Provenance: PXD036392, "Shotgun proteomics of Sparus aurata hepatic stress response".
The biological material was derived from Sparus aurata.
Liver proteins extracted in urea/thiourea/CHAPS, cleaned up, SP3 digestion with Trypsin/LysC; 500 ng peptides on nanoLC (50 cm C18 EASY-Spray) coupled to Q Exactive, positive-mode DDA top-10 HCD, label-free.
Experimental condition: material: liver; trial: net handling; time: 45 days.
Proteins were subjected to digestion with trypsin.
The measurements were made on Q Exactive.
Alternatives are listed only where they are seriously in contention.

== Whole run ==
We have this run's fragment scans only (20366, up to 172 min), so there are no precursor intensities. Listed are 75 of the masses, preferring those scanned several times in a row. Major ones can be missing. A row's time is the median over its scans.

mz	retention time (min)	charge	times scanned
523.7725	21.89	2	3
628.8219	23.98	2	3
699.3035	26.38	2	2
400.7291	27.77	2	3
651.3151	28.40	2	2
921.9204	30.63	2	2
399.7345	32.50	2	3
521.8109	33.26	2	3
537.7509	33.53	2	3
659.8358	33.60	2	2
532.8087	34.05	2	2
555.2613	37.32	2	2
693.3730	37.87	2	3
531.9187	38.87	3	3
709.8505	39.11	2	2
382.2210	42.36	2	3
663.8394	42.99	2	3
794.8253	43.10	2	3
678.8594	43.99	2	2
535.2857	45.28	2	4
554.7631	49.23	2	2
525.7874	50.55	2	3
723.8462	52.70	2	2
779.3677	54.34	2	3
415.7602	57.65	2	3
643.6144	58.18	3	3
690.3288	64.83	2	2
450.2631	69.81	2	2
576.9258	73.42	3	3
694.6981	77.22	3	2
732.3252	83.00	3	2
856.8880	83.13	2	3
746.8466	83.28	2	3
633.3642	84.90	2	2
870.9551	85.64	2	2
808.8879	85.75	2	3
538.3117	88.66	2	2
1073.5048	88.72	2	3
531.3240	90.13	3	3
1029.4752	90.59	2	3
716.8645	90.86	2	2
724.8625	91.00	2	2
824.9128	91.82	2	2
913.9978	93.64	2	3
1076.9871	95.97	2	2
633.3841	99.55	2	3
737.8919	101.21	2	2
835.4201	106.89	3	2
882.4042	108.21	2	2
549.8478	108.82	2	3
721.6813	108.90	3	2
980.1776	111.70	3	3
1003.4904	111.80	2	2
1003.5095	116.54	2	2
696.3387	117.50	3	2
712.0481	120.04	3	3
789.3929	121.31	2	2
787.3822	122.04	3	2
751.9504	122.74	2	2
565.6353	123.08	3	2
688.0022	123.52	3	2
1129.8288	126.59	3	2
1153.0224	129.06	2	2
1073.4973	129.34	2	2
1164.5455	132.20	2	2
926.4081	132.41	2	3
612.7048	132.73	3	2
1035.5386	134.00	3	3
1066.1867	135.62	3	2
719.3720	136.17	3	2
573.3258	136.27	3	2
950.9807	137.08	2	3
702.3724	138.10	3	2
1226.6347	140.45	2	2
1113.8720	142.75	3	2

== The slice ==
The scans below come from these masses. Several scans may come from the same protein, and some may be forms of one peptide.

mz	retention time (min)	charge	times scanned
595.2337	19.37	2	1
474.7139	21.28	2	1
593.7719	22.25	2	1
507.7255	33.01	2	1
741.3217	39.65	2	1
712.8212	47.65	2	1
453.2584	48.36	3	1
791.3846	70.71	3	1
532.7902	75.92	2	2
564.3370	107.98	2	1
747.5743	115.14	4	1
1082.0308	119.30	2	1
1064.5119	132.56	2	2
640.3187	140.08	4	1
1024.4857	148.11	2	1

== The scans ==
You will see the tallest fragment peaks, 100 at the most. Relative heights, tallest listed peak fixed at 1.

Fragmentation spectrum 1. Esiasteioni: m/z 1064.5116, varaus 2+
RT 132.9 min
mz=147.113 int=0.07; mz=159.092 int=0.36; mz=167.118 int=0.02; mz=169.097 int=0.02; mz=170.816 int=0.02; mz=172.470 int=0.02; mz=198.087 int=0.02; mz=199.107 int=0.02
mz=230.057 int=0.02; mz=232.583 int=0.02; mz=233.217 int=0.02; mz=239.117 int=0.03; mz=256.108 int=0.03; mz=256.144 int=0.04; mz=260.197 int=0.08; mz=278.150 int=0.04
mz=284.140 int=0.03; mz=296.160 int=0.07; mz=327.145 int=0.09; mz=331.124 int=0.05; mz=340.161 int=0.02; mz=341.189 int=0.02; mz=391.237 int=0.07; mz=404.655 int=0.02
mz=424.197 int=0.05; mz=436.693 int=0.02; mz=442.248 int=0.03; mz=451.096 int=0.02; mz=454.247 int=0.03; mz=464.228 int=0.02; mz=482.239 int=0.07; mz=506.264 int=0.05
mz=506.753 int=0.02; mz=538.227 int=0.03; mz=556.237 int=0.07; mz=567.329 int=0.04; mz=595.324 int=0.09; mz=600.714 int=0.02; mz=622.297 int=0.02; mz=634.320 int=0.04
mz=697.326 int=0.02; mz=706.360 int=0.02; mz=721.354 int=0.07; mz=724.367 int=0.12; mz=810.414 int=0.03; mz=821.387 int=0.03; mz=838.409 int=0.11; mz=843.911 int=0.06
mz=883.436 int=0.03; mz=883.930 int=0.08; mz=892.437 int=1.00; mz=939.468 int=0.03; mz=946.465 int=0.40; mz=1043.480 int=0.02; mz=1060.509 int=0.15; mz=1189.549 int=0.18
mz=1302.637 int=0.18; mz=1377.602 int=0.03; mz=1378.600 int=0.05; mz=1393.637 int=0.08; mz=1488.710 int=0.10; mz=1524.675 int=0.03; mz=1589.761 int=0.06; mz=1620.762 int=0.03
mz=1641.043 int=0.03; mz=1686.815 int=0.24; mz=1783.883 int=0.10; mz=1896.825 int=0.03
Rank 1: no reliable match

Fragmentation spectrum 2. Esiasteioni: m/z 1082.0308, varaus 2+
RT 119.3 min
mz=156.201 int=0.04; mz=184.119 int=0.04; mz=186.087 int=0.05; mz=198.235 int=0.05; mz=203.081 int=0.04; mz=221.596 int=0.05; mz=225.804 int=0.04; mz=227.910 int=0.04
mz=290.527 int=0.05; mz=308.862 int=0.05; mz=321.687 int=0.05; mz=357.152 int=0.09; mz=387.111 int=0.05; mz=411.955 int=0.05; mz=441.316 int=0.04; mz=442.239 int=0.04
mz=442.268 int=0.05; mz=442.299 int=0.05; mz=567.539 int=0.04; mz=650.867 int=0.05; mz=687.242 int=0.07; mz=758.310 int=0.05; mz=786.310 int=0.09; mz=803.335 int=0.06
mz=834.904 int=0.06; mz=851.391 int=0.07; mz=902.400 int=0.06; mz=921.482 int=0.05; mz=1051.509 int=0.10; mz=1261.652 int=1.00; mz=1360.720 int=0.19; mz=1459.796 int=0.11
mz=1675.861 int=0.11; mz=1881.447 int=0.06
Rank 1: NAGNMSEVVPLSLSGAEQGFR - probable, 90%
Protein: Heterogeneous nuclear ribonucleoprotein L (HNRNPL, A0A671URG9)
Ions assigned: y_12 at 1261.652; y_13 at 1360.720; y_16 at 1675.861; y_14 at 1459.796; y_10 at 1051.509; b_4 at 357.152; b_8-NH3 at 786.310; b_7-NH3 at 687.242; y_8 at 851.391; b_8 at 803.335; b_9 at 902.400; b_2 at 186.087

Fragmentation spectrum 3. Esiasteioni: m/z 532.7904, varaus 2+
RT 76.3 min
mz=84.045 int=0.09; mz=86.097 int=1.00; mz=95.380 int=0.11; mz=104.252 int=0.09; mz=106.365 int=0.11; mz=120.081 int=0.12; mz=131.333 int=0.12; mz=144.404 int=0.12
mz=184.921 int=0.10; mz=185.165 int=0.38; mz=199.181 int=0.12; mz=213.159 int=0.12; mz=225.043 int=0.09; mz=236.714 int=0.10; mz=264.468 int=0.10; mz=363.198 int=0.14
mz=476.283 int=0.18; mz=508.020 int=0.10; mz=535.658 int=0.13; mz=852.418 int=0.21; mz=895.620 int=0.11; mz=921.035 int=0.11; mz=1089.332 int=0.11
Rank 1: VLNDFLSTR - probable, 90%
Protein: Elongation factor 1-beta (EEF1B2, A0A671YXD7)
Ions assigned: Imm-L/I at 86.097; a_2 at 185.165; y_7 at 852.418; y_4 at 476.283; y_3 at 363.198; b_2 at 213.159; Imm-F at 120.081

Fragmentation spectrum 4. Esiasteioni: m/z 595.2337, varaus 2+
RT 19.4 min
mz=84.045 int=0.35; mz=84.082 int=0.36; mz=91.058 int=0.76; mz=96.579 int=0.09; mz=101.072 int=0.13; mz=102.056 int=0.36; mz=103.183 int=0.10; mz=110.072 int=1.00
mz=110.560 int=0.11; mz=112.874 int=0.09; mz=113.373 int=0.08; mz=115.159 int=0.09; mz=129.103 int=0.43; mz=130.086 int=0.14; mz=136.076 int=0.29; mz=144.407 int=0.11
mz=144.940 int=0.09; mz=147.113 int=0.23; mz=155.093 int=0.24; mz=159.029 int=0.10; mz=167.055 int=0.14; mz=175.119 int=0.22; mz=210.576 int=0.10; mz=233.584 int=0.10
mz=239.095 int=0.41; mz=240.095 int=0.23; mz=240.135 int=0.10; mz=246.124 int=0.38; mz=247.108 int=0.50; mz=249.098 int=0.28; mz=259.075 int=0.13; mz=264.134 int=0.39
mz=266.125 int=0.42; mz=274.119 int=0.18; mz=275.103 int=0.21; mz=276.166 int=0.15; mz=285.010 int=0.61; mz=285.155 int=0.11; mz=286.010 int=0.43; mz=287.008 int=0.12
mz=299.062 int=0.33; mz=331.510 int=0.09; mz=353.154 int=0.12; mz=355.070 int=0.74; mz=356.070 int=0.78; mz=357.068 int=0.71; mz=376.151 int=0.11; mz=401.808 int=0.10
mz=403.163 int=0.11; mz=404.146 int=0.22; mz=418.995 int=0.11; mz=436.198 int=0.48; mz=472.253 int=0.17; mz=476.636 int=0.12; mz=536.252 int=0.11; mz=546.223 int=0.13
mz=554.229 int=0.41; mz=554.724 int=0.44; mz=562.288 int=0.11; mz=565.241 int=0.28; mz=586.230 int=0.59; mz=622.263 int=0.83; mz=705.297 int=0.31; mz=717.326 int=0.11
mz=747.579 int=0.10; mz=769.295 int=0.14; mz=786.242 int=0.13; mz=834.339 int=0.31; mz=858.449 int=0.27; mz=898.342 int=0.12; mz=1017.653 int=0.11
Rank 1: QYEM[+15.9949]GEC[+57.0215]TR - confident, 99%
Protein: U2 small nuclear RNA auxiliary factor 1 (U2AF1, A0A671W024)
Ions assigned: y_5 at 622.263; precursor-H2O 2+ at 586.230; y_3 at 436.198; a_2 at 264.134; Imm-E at 102.056; Imm-E-H2O at 84.045; y_6-CH4SO at 705.297; y_7-CH4SO at 834.339; Imm-Y at 136.076; y_4 at 565.241; y_1 at 175.119; b_3-NH3 at 404.146; b_2-NH3 at 275.103; b_2-H2O at 274.119; y_2 at 276.166; y_6 at 769.295; a_1 at 101.072; y_7 at 898.342; y_6-H2O 2+ at 376.151; b_3-H2O at 403.163

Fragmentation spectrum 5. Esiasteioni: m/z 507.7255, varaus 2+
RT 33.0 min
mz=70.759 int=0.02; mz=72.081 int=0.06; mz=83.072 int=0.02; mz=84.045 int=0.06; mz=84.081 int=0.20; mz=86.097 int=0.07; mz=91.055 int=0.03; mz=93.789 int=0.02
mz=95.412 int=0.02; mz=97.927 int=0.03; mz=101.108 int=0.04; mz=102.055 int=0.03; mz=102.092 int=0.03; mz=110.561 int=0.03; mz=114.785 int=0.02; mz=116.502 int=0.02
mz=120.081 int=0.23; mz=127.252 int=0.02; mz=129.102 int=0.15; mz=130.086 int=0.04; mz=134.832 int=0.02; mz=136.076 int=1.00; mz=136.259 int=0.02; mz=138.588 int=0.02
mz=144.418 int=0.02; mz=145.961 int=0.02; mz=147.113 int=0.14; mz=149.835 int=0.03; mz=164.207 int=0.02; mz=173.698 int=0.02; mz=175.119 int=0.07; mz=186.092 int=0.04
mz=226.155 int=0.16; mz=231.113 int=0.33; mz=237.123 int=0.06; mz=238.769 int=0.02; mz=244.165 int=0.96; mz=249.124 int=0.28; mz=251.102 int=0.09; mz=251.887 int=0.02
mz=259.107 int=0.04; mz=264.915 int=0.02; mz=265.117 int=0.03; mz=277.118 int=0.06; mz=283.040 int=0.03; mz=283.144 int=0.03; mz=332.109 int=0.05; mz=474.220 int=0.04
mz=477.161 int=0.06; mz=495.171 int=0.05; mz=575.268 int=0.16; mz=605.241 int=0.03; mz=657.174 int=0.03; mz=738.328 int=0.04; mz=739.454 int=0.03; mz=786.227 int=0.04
Rank 1: EFYTDDPK - confident, 99%
Protein: Aldehyde dehydrogenase (aldh3a2b, A0A671W9Z7)
Ions assigned: Imm-Y at 136.076; y_2 at 244.165; a_2 at 249.124; Imm-F at 120.081; Imm-K-NH3 at 84.081; y_2-H2O at 226.155; y_5 at 575.268; y_1-H2O at 129.102; y_1 at 147.113; internal YT-CO at 237.123; b_2 at 277.118; Imm-E-H2O at 84.045; internal TDD at 332.109; internal YTDD at 495.171; y_6 at 738.328; b_2-H2O at 259.107; y_4 at 474.220; y_1-NH3 at 130.086; Imm-K at 101.108; a_1 at 102.055; internal YT at 265.117

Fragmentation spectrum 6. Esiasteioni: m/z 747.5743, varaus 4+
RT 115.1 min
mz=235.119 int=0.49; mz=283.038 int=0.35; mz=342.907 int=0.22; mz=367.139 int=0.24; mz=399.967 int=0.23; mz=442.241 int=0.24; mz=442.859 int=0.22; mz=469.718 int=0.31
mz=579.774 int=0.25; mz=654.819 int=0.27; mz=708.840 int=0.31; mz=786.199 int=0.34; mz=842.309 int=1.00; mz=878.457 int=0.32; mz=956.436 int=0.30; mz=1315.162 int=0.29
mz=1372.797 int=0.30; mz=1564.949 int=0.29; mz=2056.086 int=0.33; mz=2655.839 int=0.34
Rank 1: LC[+57.0215]SDHNDPHMC[+57.0215]DFIETHFLDEQVK - possible, 60%
Protein: Ferritin (fth1a, A0A671TR55), if the peptide is right
Ions assigned: b_7 at 842.309; y_7 at 878.457; y_15 2+ at 956.436; internal DHN at 367.139

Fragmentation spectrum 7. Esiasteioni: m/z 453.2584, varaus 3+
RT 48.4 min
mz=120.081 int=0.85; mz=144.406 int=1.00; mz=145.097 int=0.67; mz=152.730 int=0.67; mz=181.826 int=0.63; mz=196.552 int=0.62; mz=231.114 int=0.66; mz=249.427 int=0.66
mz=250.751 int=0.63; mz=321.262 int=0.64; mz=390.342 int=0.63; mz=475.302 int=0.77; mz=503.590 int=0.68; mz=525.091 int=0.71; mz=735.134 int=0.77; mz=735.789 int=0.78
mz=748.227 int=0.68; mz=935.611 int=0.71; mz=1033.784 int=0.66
Rank 1: VMLQDQLNRLK - possible, 60%
Protein: Small nuclear RNA activating complex, polypeptide 5 (SNAPC5, A0A671VIS0), if the peptide is right
Ions assigned: b_2 at 231.114

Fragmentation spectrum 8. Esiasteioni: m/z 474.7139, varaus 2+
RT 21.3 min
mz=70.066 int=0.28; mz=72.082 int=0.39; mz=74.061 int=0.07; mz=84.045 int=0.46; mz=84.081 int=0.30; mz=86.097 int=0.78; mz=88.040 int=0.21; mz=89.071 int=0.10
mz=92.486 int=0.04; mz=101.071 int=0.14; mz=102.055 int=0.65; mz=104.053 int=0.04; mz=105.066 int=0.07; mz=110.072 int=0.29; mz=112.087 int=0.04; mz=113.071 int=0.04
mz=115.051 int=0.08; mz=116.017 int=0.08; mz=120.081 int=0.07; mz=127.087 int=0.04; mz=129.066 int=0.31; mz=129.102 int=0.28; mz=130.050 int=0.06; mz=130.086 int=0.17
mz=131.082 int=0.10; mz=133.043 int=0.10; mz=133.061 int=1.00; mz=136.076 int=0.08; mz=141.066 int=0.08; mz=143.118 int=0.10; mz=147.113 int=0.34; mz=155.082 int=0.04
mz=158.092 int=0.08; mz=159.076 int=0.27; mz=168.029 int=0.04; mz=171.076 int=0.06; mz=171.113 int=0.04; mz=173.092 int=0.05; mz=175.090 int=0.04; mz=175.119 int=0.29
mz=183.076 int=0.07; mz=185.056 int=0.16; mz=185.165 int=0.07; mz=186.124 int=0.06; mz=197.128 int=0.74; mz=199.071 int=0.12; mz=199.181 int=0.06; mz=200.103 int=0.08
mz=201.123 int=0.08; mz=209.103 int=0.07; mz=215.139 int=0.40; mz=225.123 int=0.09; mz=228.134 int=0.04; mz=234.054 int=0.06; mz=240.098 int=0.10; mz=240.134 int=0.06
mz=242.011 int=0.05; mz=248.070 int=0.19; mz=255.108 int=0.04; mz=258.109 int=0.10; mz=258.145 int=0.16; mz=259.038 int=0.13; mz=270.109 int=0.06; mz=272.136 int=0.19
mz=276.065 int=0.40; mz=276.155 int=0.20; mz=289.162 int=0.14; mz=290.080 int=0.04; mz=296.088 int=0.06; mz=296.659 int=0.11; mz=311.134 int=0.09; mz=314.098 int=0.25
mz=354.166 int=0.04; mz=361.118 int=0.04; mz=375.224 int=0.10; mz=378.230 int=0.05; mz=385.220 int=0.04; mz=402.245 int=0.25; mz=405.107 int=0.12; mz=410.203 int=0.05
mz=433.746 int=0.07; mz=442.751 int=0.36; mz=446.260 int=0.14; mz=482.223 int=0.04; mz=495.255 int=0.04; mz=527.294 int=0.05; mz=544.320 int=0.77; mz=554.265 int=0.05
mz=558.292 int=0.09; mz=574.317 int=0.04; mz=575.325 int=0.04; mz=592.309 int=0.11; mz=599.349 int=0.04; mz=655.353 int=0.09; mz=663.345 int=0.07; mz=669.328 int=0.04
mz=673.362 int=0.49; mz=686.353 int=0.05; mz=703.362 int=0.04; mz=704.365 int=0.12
Rank 1: DC[+57.0215]EAAINR - confident, 98%
Protein: Ferritin (fth1a, A0A671TR55)
Ions assigned: Imm-L/I at 86.097; y_5 at 544.320; Imm-E at 102.055; y_6 at 673.362; Imm-E-H2O at 84.045; b_2 at 276.065; y_1 at 175.119; y_3 at 402.245; a_1 at 88.040; a_2 at 248.070; y_2-NH3 at 272.136; y_2 at 289.162; b_3 at 405.107; Imm-C(cam) at 133.043; y_6-H2O at 655.353; y_1-NH3 at 158.092; y_5-NH3 at 527.294; internal C[+57.0215]EA at 361.118; y_3-NH3 at 385.220; Imm-R-NH3 at 112.087

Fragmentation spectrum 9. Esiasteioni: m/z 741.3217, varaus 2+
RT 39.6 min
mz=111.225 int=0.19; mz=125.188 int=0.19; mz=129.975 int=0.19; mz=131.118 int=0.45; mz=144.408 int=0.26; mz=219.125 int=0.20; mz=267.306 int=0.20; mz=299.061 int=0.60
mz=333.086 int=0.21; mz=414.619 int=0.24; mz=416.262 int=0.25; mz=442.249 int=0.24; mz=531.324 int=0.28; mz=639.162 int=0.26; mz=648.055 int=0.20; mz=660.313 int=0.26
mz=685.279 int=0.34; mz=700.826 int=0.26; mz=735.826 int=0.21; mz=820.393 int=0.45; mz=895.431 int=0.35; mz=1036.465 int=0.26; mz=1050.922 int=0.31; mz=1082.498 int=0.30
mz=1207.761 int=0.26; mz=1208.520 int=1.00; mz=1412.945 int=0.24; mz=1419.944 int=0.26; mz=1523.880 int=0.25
Rank 1: IC[+57.0215]GDSEC[+57.0215]EGLVSR - probable, 90%
Protein: SH3 domain-containing protein (mia2, A0A671XAJ0)
Ions assigned: y_11 at 1208.520; y_7 at 820.393; y_5 at 531.324; y_9 at 1036.465; internal C[+57.0215]GD at 333.086

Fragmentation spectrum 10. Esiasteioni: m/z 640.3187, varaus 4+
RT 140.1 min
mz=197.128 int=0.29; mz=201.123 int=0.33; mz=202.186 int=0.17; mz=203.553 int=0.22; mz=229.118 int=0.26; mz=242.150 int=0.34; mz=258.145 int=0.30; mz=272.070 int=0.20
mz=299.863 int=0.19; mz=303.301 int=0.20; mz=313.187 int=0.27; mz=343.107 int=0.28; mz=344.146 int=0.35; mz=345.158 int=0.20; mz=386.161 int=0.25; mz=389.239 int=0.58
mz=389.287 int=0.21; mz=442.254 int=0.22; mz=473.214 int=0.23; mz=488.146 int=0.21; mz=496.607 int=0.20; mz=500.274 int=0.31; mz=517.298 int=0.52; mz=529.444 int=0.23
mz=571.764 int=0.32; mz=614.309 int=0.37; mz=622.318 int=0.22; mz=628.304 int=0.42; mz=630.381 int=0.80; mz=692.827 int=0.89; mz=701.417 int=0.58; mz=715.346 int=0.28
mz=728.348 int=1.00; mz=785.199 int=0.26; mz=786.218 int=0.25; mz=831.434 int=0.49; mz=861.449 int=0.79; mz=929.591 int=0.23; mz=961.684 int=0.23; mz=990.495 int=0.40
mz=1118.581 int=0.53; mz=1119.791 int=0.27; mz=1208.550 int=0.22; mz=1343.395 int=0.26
Rank 1: KPERDEWGSGIEALEC[+57.0215]ALQLEK - probable, 90%
Protein: Ferritin (fth1a, A0A671TR55)
Ions assigned: b_13 2+ at 728.348; b_12 2+ at 692.827; y_5 at 630.381; y_7 at 861.449; y_3 at 389.239; y_6 at 701.417; y_4 at 517.298; b_11 2+ at 628.304; y_8 at 990.495; internal LQ at 242.150; b_10 2+ at 571.764; y_4-NH3 at 500.274; y_2-H2O at 258.145; internal ALQ at 313.187; internal C[+57.0215]ALQ at 473.214; internal C[+57.0215]AL at 345.158

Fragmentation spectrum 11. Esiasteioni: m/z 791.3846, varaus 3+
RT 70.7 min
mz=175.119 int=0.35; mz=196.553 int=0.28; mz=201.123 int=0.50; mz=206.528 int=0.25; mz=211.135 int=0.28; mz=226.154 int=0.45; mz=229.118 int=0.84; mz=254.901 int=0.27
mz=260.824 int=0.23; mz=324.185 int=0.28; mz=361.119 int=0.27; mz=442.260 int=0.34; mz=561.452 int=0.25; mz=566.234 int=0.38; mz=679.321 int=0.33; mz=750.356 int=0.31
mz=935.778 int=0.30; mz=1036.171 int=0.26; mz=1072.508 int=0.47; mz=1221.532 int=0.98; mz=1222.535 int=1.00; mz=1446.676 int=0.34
Rank 1: VEAGINDLNPKPENMAISC[+57.0215]GSR - probable, 90%
Protein: Dolichyl-phosphate beta-glucosyltransferase (ALG5, A0A671WQX6)
Ions assigned: y_11 iso1 at 1222.535; y_11 at 1221.532; b_2 at 229.118; a_2 at 201.123; y_20 2+ at 1072.508; internal PK at 226.154; y_5 at 566.234; y_1 at 175.119; y_13 at 1446.676; y_6 at 679.321; y_7 at 750.356

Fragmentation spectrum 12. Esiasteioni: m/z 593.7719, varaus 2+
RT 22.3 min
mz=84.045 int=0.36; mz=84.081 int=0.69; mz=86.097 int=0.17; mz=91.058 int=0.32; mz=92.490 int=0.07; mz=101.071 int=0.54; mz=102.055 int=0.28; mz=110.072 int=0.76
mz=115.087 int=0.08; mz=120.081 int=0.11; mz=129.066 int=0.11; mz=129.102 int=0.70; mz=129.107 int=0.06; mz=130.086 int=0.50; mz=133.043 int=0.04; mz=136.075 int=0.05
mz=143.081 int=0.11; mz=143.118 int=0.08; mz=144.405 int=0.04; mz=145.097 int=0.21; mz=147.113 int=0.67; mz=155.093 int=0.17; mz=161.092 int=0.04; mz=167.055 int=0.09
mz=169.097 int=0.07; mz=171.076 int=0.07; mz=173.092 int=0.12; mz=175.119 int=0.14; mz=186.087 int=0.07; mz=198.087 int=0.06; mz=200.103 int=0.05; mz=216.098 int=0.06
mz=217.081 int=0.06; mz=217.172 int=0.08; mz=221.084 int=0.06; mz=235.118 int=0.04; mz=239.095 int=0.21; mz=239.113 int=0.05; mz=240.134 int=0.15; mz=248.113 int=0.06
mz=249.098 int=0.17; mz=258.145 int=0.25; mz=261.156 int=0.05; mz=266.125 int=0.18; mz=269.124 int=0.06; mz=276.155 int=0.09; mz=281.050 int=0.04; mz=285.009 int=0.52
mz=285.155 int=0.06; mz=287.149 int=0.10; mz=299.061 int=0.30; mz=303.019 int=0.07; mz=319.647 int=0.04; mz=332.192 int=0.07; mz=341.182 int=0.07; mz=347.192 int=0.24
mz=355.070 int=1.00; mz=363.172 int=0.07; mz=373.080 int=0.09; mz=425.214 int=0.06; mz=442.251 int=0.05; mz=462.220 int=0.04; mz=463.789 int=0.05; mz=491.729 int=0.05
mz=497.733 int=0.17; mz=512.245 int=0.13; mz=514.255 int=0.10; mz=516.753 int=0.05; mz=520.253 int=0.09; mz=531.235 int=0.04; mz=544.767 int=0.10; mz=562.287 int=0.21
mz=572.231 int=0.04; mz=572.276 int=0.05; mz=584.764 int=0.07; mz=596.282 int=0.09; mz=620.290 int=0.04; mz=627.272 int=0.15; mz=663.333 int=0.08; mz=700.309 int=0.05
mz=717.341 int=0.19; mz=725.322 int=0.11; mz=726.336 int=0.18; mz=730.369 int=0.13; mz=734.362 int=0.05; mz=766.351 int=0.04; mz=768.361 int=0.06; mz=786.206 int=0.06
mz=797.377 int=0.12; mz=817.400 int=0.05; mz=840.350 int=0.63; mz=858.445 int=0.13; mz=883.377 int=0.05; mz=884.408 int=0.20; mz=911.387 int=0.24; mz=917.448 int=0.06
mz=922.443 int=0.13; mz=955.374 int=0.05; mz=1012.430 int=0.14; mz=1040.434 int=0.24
Rank 1: FRYEEDAEK - confident, 98%
Protein: U2 small nuclear RNA auxiliary factor 1 (U2AF1, A0A671W024)
Ions assigned: y_1-H2O at 129.102; Imm-K-NH3 at 84.081; y_1 at 147.113; b_6 at 840.350; y_1-NH3 at 130.086; Imm-E-H2O at 84.045; Imm-E at 102.055; y_2-H2O at 258.145; b_8 at 1040.434; b_7 at 911.387; y_3 at 347.192; a_8 at 1012.430; Imm-F at 120.081; b_5 at 725.322; b_2-NH3 at 287.149; y_2 at 276.155; b_4 at 596.282; b_5 2+ at 363.172; precursor-H2O 2+ at 584.764; y_7 at 883.377; Imm-Y at 136.075; y_4 at 462.220

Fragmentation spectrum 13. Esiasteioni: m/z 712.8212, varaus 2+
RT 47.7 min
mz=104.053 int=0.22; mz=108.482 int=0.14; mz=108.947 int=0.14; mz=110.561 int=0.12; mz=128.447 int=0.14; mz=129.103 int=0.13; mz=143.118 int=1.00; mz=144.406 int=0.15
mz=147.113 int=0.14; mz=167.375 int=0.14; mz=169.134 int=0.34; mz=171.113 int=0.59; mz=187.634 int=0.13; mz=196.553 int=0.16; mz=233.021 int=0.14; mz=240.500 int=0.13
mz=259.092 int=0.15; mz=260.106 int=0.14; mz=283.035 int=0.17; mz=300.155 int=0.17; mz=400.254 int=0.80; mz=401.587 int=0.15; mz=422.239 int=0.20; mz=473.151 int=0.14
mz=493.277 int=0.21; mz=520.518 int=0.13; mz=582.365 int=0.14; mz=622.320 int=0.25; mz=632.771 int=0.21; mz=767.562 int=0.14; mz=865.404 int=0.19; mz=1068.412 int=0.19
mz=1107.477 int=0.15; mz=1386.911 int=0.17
Rank 1: AVEEMNEEAFQK - confident, 99%
Protein: Insulin-degrading enzyme (IDE, A0A671UB15)
Ions assigned: a_2 at 143.118; b_2 at 171.113; y_5 at 622.320; Imm-M at 104.053; y_4 at 493.277; y_3 at 422.239; y_7 at 865.404; b_3 at 300.155; y_9-H2O at 1107.477; internal EE at 259.092; y_1 at 147.113; y_1-H2O at 129.103

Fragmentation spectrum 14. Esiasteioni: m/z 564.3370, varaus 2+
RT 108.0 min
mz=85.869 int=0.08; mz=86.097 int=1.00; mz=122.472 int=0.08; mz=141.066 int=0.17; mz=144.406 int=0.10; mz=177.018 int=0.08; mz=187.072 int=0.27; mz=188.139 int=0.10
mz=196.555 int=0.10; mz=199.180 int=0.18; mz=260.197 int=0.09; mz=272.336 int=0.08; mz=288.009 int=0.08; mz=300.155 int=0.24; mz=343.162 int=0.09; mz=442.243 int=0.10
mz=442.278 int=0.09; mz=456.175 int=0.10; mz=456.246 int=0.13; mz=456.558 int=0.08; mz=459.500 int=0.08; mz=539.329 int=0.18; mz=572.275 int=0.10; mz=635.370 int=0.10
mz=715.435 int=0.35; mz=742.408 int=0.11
Rank 1: GELIGGLDIIK - probable, 90%
Protein: Glutaredoxin 3 (GLRX3, A0A671W679)
Ions assigned: Imm-L/I at 86.097; y_7 at 715.435; b_2 at 187.072; b_3 at 300.155; internal GGLD at 343.162; y_2 at 260.197

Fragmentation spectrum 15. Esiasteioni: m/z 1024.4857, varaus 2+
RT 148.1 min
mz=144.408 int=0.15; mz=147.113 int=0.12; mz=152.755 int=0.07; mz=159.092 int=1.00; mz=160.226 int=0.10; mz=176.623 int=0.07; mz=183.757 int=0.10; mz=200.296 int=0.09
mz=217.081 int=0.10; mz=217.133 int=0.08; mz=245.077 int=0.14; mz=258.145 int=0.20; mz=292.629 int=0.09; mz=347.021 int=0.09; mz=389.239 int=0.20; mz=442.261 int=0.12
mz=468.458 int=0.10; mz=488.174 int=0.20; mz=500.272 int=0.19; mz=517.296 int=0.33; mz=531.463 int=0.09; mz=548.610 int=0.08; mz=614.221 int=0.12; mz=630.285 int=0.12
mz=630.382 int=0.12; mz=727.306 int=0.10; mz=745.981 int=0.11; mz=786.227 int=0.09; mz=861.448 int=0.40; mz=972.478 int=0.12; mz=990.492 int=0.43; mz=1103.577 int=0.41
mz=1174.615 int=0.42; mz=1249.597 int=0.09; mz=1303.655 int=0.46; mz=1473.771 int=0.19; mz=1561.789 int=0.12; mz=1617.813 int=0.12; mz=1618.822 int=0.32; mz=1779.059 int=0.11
Compared with scan 10, the neutral mass is about 510.29 Da lighter. The peaks in common include scan 10's y_3, y_4, y_5, y_7 and y_8.
Rank 1: DEWGSGIEALEC[+57.0215]ALQLEK - confident, 99%
Protein: Ferritin (fth1a, A0A671TR55)
Ions assigned: Imm-W at 159.092; y_11 at 1303.655; y_8 at 990.492; y_10 at 1174.615; y_9 at 1103.577; y_7 at 861.448; y_4 at 517.296; y_2-H2O at 258.145; y_3 at 389.239; b_4 at 488.174; y_4-NH3 at 500.272; y_13 at 1473.771; b_2 at 245.077; y_5 at 630.382; y_15 at 1617.813; y_8-H2O at 972.478; y_1 at 147.113; b_6-H2O at 614.221; a_2 at 217.081; b_7-H2O at 727.306

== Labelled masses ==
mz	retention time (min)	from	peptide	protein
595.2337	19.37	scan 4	QYEM[+15.9949]GEC[+57.0215]TR	U2AF1
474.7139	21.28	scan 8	DC[+57.0215]EAAINR	fth1a
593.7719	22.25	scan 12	FRYEEDAEK	U2AF1
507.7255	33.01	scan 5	EFYTDDPK	aldh3a2b
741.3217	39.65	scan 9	IC[+57.0215]GDSEC[+57.0215]EGLVSR	mia2
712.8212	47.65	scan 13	AVEEMNEEAFQK	IDE
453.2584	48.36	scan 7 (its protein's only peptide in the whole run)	VMLQDQLNRLK (uncertain)	SNAPC5, if the peptide is right (rests on one peptide)
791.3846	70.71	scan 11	VEAGINDLNPKPENMAISC[+57.0215]GSR	ALG5
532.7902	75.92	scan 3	VLNDFLSTR	EEF1B2
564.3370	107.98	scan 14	GELIGGLDIIK	GLRX3
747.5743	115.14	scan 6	LC[+57.0215]SDHNDPHMC[+57.0215]DFIETHFLDEQVK (uncertain)	fth1a, if the peptide is right
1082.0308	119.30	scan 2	NAGNMSEVVPLSLSGAEQGFR	HNRNPL
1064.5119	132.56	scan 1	no label	-
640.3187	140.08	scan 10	KPERDEWGSGIEALEC[+57.0215]ALQLEK	fth1a
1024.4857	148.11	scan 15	DEWGSGIEALEC[+57.0215]ALQLEK	fth1a

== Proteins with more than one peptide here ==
- Scans 4 and 12: 2 peptides of U2 small nuclear RNA auxiliary factor 1 (U2AF1, A0A671W024). These scans cover residues 117-125 and 157-165 of its 272 residues.
- Scans 8, 10 and 15: 3 peptides of Ferritin (fth1a, A0A671TR55). These scans cover residues 12-19 and 84-105 of its 177 residues. Scan 6 may belong here too.